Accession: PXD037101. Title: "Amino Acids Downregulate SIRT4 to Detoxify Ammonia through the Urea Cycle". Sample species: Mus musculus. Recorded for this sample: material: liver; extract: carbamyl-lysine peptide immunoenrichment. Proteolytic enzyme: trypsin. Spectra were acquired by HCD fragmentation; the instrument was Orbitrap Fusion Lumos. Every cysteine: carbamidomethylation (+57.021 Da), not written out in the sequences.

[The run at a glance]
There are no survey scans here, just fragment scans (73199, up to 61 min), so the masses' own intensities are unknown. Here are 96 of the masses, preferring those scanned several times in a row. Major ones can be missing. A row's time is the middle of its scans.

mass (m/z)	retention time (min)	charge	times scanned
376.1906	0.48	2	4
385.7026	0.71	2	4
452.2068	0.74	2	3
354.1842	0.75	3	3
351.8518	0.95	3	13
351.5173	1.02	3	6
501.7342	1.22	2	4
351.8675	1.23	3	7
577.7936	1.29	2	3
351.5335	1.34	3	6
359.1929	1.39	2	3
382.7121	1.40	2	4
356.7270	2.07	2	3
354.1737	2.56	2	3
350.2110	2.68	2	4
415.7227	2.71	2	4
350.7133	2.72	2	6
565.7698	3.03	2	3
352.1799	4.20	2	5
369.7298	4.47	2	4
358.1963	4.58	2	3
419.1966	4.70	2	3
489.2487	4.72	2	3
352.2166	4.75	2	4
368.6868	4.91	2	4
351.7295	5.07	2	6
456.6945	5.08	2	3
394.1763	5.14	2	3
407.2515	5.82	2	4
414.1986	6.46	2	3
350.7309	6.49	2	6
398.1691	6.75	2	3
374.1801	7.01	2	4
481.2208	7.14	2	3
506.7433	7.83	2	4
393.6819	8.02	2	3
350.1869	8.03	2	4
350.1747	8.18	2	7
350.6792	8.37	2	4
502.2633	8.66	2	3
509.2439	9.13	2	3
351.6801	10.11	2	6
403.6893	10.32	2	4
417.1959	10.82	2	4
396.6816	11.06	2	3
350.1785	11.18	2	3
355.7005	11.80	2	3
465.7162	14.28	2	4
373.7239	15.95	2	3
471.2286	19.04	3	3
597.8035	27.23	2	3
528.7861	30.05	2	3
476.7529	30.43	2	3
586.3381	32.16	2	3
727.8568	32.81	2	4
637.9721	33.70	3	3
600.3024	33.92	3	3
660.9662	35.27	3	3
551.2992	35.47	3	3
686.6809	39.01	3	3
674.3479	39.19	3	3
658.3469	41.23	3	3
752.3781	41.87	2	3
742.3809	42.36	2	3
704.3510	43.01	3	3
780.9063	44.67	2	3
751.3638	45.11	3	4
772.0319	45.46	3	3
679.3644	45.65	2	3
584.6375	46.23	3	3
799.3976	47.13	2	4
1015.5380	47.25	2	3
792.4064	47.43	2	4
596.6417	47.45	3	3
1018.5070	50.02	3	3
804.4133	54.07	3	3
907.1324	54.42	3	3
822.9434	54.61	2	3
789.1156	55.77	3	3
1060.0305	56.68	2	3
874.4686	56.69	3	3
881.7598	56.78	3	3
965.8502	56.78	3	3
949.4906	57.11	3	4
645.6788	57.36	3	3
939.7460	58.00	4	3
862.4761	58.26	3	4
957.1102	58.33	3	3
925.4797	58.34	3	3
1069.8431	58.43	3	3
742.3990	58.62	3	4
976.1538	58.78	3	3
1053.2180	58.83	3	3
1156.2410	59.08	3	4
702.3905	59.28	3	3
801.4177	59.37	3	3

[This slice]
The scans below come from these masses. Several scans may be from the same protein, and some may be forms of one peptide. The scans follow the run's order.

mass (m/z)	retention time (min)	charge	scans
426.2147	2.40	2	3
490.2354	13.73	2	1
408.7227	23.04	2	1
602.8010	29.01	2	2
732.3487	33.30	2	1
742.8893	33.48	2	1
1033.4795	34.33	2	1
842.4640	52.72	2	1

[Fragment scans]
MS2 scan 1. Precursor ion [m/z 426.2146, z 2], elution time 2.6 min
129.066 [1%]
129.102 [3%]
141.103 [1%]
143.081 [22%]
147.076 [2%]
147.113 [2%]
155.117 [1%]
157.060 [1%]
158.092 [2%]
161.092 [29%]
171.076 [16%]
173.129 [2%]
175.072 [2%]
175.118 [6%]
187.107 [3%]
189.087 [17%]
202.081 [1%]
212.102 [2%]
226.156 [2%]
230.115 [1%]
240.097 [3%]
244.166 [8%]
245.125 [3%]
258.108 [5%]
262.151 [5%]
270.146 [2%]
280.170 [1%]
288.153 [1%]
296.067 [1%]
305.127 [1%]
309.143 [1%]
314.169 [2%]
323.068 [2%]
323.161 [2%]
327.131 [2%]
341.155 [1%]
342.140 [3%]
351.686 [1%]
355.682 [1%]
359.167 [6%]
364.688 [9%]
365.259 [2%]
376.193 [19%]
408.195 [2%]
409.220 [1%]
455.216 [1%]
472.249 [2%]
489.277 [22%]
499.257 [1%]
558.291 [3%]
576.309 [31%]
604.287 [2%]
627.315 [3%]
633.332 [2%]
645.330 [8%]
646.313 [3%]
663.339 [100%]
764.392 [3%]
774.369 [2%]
Annotated peaks: 175.118 (y1), 262.151 (y2), 376.193 (y3), 489.277 (y4), 576.309 (y5), 663.339 (y6), 764.392 (y7), 189.087 (b2), 158.092 (y1-NH3), 245.125 (y2-NH3), 359.167 (y3-NH3), 472.249 (y4-NH3), 645.330 (y6-H2O), 646.313 (y6-NH3), 171.076 (b2-H2O), 258.108 (b3-H2O), 161.092 (a2), 147.076 (internal SS-CO), 157.060 (internal SS-H2O), 175.072 (internal SS), 202.081 (internal NS), 270.146 (internal SSL-H2O), 288.153 (internal SSL)
Candidates, best first:
* STSSLNSR (secure, 99%)
Protein: C-type lectin domain family 4 member F (Clec4f, P70194)

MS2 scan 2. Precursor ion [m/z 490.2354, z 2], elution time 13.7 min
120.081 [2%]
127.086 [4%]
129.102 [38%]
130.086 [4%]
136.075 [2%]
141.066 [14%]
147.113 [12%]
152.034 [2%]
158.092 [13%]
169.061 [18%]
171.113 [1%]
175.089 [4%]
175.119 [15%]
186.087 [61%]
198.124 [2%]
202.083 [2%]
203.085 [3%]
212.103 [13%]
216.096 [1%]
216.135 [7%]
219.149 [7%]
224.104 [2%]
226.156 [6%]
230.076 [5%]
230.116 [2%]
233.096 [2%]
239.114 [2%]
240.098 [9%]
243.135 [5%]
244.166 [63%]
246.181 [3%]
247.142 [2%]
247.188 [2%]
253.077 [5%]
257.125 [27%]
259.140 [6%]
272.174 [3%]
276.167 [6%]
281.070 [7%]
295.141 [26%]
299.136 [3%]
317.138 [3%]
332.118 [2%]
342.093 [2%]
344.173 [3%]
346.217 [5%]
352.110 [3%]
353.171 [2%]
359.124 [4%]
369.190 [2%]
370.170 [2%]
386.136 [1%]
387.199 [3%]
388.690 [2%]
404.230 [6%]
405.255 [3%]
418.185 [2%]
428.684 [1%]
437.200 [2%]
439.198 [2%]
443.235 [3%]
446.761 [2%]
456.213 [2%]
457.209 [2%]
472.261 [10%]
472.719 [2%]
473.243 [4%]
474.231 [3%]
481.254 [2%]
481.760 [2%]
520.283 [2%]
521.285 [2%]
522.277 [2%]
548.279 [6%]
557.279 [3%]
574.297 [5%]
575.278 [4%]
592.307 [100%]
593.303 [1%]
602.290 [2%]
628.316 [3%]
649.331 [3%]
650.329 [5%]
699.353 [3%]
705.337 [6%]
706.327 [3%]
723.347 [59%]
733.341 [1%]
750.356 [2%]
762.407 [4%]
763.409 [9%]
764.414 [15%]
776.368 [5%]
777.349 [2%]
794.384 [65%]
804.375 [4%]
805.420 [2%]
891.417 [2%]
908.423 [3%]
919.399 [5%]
Annotated peaks: 175.119 (y1), 276.167 (y2), 404.230 (y3), 592.307 (y5), 723.347 (y6), 794.384 (y7), 908.423 (y8), 186.087 (b2), 257.125 (b3), 259.140 (y2-NH3), 387.199 (y3-NH3), 473.243 (y4-H2O), 474.231 (y4-NH3), 574.297 (y5-H2O), 575.278 (y5-NH3), 705.337 (y6-H2O), 706.327 (y6-NH3), 353.171 (y6-H2O++), 776.368 (y7-H2O), 388.690 (y7-H2O++), 169.061 (b2-NH3), 239.114 (b3-H2O), 240.098 (b3-NH3), 158.092 (a2), 175.089 (internal AM-CO), 203.085 (internal AM), 212.103 (internal QT-H2O), 230.116 (internal QT), 233.096 (internal MT)
Candidates, best first:
* ANAMTSQTR (secure, 99%)
Protein: C-type lectin domain family 4 member F (Clec4f, P70194)

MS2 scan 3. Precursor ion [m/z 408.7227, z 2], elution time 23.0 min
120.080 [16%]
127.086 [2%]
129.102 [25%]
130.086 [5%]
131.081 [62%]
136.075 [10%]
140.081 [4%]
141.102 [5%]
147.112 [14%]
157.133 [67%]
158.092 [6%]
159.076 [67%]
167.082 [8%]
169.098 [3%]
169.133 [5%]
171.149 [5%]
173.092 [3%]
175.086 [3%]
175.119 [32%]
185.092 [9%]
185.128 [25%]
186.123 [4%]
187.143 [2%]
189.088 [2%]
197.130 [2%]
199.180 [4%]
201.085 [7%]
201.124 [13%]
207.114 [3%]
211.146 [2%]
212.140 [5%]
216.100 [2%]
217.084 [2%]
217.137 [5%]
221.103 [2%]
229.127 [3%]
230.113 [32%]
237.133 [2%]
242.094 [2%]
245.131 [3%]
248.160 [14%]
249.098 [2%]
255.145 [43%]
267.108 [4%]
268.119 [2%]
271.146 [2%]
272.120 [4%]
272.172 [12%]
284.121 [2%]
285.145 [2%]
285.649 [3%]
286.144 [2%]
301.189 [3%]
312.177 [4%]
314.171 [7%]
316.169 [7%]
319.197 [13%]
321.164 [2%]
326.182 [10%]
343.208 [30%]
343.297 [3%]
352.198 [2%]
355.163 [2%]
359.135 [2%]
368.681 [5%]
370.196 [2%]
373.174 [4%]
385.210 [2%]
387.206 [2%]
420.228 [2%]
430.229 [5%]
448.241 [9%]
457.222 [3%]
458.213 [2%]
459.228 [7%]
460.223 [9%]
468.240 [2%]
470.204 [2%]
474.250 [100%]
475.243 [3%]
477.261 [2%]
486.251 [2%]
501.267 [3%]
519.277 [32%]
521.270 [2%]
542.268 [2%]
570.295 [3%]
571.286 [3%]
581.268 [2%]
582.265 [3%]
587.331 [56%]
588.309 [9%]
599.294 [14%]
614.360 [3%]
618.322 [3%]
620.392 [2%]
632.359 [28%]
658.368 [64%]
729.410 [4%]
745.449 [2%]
Annotated peaks: 175.119 (y1), 272.172 (y2), 343.208 (y3), 474.250 (y4), 587.331 (y5), 658.368 (y6), 729.410 (y7), 159.076 (b2), 230.113 (b3), 158.092 (y1-NH3), 255.145 (y2-NH3), 326.182 (y3-NH3), 457.222 (y4-NH3), 131.081 (a2), 141.102 (internal AP-CO), 169.098 (internal AP), 217.137 (internal LM-CO), 245.131 (internal LM), 316.169 (internal ALM), 387.206 (internal AALM)
Candidates, best first:
* SAALMAPR (secure, 99%)
Protein: C-type lectin domain family 4 member F (Clec4f, P70194)
Likely interfering peptide: ALIAEATK, 2+, precursor 408.75. Ions: 147.112 (y1), 185.128 (b2), 248.160 (y2), 319.197 (y3), 448.241 (y4), 519.277 (y5), 632.359 (y6), 745.449 (y7)

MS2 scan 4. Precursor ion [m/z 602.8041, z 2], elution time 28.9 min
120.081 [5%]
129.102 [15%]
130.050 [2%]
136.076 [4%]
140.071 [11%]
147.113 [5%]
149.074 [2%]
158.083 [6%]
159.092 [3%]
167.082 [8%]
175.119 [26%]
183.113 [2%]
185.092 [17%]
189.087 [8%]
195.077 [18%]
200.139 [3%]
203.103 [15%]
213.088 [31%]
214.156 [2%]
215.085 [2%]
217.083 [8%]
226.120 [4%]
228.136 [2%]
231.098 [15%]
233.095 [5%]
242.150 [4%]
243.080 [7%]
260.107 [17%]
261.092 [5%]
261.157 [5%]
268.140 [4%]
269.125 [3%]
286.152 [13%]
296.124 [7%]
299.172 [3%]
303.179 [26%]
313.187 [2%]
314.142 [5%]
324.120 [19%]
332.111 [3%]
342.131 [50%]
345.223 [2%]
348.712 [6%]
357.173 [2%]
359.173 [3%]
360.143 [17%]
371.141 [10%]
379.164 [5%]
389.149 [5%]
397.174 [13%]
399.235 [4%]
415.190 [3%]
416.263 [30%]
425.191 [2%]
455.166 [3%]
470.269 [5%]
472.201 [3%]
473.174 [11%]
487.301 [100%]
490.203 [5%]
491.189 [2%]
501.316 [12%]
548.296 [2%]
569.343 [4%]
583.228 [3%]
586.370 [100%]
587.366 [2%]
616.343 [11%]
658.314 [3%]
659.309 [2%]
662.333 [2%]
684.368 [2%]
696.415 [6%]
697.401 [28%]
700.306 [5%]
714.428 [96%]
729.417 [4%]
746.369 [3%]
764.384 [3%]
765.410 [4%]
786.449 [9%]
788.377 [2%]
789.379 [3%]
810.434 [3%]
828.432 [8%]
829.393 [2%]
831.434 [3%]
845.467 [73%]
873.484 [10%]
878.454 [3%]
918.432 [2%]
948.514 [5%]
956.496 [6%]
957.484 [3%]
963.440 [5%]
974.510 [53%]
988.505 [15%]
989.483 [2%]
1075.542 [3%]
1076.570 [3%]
Annotated peaks: 175.119 (y1), 303.179 (y2), 416.263 (y3), 487.301 (y4), 586.370 (y5), 714.428 (y6), 845.467 (y7), 974.510 (y8), 231.098 (b2), 360.143 (b3), 286.152 (y2-NH3), 399.235 (y3-NH3), 470.269 (y4-NH3), 569.343 (y5-NH3), 697.401 (y6-NH3), 956.496 (y8-H2O), 957.484 (y8-NH3), 213.088 (b2-H2O), 342.131 (b3-H2O), 473.174 (b4-H2O), 700.306 (b6-H2O), 203.103 (a2), 200.139 (internal QV-CO), 214.156 (internal IQ-CO), 228.136 (internal QV), 233.095 (internal EM-CO), 242.150 (internal IQ), 243.080 (internal EM-H2O), 260.107 (internal MQ), 261.092 (internal EM), 299.172 (internal QVA), 313.187 (internal AIQ), 359.173 (internal MQV), 371.141 (internal EMQ-H2O), 389.149 (internal EMQ)
Candidates, best first:
* ETEMQVAIQR (secure, 99%)
Protein: C-type lectin domain family 4 member F (Clec4f, P70194)
Likely interfering peptide: KQGLEQFINK, 2+, precursor 602.84. Ions: 147.113 (y1), 261.157 (y2), 684.368 (b6), 831.434 (b7), 948.514 (y8), 1076.570 (y9)

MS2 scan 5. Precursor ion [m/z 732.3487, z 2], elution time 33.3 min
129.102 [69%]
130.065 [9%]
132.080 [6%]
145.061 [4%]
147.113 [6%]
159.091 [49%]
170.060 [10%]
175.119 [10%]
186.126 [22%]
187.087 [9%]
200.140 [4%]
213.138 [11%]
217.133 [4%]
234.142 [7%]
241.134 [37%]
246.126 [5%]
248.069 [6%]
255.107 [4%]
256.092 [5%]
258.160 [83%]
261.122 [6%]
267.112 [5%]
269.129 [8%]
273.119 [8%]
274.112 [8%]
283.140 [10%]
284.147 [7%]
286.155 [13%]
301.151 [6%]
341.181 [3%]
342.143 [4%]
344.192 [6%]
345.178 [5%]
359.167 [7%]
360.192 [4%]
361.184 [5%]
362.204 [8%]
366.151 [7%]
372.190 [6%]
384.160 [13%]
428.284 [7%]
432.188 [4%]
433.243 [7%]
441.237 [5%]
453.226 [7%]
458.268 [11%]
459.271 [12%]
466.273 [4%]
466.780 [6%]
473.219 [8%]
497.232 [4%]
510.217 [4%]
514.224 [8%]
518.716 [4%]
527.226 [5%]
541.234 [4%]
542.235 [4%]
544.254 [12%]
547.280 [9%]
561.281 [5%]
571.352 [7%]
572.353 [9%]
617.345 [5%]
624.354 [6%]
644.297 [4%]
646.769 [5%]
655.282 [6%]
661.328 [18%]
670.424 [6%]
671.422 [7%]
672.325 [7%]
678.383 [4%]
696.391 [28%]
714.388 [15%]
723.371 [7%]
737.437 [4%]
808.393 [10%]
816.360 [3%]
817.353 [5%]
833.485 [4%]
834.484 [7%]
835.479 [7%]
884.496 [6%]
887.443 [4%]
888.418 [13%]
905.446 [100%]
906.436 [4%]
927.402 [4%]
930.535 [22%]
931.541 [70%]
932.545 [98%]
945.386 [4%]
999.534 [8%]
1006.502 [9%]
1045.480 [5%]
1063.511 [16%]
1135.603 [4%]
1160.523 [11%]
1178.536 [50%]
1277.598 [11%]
Annotated peaks: 147.113 (y1), 234.142 (y2), 362.204 (y3), 433.243 (y4), 547.280 (y5), 661.328 (y6), 808.393 (y7), 905.446 (y8), 453.226 (y8++), 1006.502 (y9), 1063.511 (y10), 1178.536 (y11), 1277.598 (y12), 286.155 (b2), 129.102 (y1-H2O), 344.192 (y3-H2O), 345.178 (y3-NH3), 644.297 (y6-NH3), 887.443 (y8-H2O), 888.418 (y8-NH3), 1160.523 (y11-H2O), 541.234 (b5-H2O), 258.160 (a2), 544.254 (internal PFNNA), 159.091 (W immonium)
Candidates, best first:
* WVDGTPFNNAQSK (secure, 99%)
Protein: C-type lectin domain family 4 member F (Clec4f, P70194)

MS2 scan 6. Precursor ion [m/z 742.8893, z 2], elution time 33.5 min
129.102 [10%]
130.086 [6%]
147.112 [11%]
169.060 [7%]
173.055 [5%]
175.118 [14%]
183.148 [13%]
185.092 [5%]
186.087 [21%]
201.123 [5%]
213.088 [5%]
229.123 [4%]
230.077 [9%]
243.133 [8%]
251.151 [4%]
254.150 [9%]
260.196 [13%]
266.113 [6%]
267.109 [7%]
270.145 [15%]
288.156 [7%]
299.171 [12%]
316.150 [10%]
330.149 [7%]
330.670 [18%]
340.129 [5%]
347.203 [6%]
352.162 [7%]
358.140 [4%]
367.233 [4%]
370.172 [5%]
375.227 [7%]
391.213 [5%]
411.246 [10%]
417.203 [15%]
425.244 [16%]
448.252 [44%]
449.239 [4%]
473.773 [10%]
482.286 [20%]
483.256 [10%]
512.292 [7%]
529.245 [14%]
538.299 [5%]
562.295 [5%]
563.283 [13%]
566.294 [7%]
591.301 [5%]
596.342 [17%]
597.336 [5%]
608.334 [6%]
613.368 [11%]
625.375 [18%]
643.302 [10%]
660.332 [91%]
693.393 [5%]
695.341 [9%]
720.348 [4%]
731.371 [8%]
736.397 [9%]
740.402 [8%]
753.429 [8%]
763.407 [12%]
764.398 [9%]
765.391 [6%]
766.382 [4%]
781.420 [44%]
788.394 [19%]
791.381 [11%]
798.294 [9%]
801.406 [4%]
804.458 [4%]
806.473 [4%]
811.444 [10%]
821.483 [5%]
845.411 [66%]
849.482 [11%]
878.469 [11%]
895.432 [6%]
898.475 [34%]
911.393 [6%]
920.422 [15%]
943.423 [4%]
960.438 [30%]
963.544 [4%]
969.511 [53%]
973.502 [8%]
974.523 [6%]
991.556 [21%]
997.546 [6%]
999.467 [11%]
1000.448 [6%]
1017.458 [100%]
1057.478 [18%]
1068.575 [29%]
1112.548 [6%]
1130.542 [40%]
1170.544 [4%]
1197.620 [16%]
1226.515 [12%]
Annotated peaks: 175.118 (y1), 512.292 (y4), 625.375 (y5), 740.402 (y6), 811.444 (y7), 898.475 (y8), 969.511 (y9), 1068.575 (y10), 1197.620 (y11), 288.156 (b3), 417.203 (b4), 270.145 (b3-H2O)
Candidates, best first:
* SSLEVASADIHSLR (secure, 99%)
Protein: C-type lectin domain family 4 member F (Clec4f, P70194)

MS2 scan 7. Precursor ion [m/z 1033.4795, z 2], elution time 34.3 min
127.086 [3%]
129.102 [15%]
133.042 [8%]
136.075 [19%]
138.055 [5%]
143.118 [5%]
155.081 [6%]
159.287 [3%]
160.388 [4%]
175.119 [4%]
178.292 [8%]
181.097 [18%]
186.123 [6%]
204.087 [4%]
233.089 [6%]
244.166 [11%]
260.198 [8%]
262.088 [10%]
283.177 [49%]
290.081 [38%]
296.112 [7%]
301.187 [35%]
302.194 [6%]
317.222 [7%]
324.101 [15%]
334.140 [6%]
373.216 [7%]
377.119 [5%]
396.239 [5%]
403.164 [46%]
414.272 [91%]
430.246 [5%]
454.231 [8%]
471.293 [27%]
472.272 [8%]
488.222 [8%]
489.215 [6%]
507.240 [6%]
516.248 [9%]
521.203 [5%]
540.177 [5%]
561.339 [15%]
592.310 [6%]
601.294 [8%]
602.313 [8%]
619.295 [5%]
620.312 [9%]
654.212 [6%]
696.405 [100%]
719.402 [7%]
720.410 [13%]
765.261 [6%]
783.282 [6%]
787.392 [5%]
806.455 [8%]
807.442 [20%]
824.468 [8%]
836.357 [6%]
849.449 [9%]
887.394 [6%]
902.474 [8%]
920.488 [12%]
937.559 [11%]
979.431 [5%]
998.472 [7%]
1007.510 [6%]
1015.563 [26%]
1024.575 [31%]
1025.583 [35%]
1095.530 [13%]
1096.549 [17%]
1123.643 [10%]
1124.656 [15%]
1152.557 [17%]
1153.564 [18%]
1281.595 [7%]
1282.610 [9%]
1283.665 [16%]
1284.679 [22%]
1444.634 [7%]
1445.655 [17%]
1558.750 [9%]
Annotated peaks: 244.166 (y2), 301.187 (y3), 414.272 (y4), 471.293 (y5), 696.405 (y7), 824.468 (y8), 937.559 (y9), 1024.575 (y10), 1123.643 (y11), 1283.665 (y12), 324.101 (b2), 540.177 (b4), 654.212 (b5), 129.102 (y1-H2O), 283.177 (y3-H2O), 807.442 (y8-NH3), 765.261 (b6-NH3), 296.112 (a2), 133.042 (C(cam) immonium), 136.075 (Y immonium), 1025.583 (y10 iso1), 1284.679 (y12 iso1)
Candidates, best first:
* YCTDNQCVSLQPQGLGPK with an M+1 precursor (secure, 99%)
Protein: C-type lectin domain family 4 member F (Clec4f, P70194)

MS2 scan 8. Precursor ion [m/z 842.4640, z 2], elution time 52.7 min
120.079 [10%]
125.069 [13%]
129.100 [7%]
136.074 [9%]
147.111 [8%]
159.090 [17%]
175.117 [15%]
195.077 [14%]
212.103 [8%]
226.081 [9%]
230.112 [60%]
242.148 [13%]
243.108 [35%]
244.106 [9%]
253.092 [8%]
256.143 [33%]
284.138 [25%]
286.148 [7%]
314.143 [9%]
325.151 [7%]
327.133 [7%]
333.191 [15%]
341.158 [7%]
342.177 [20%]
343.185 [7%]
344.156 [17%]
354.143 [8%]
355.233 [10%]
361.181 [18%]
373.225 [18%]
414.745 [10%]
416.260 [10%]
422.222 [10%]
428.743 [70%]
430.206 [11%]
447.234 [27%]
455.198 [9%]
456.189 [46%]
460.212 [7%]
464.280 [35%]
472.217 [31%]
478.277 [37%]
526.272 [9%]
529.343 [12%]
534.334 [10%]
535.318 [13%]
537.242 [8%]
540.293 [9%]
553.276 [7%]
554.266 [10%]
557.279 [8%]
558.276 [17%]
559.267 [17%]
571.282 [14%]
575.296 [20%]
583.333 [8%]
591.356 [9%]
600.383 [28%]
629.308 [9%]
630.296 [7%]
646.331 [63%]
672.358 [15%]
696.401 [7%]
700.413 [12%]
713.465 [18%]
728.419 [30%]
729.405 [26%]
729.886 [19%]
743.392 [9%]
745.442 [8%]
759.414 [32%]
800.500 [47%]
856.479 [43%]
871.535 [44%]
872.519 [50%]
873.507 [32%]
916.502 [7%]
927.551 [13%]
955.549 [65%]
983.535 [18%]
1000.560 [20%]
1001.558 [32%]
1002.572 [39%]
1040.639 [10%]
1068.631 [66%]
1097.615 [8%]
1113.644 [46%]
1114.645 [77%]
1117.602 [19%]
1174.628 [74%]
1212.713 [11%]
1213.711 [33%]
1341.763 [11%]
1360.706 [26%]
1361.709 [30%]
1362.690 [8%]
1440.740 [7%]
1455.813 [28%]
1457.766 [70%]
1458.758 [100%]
Annotated peaks: 147.111 (y1), 333.191 (y2), 447.234 (y3), 575.296 (y4), 646.331 (y5), 759.414 (y6), 1000.560 (y8), 1113.644 (y9), 1212.713 (y10), 230.112 (b2), 344.156 (b3), 472.217 (b4), 571.282 (b5), 430.206 (y3-NH3), 558.276 (y4-NH3), 629.308 (y5-NH3), 983.535 (y8-NH3), 212.103 (b2-H2O), 327.133 (b3-NH3), 553.276 (b5-H2O), 554.266 (b5-NH3), 314.143 (internal AQN), 342.177 (internal NQV), 355.233 (internal LQL), 159.090 (W immonium)
Candidates, best first:
* TQNQVLQLIAQNWK (secure, 99%)
Protein: C-type lectin domain family 4 member F (Clec4f, P70194)

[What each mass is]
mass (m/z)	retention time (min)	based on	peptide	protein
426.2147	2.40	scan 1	STSSLNSR	Clec4f
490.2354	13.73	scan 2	ANAMTSQTR	Clec4f
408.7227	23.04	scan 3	SAALMAPR	Clec4f
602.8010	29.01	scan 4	ETEMQVAIQR	Clec4f
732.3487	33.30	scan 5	WVDGTPFNNAQSK	Clec4f
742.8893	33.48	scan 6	SSLEVASADIHSLR	Clec4f
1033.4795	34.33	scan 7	YCTDNQCVSLQPQGLGPK with an M+1 precursor	Clec4f
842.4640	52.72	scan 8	TQNQVLQLIAQNWK	Clec4f

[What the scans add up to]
- Scans 1, 2, 3, 4, 5, 6, 7 and 8: 8 peptides of C-type lectin domain family 4 member F (Clec4f, P70194). These scans cover residues 13-38, 99-108, 173-186, 192-200, 311-318, 404-417 and 483-495 of its 548 residues.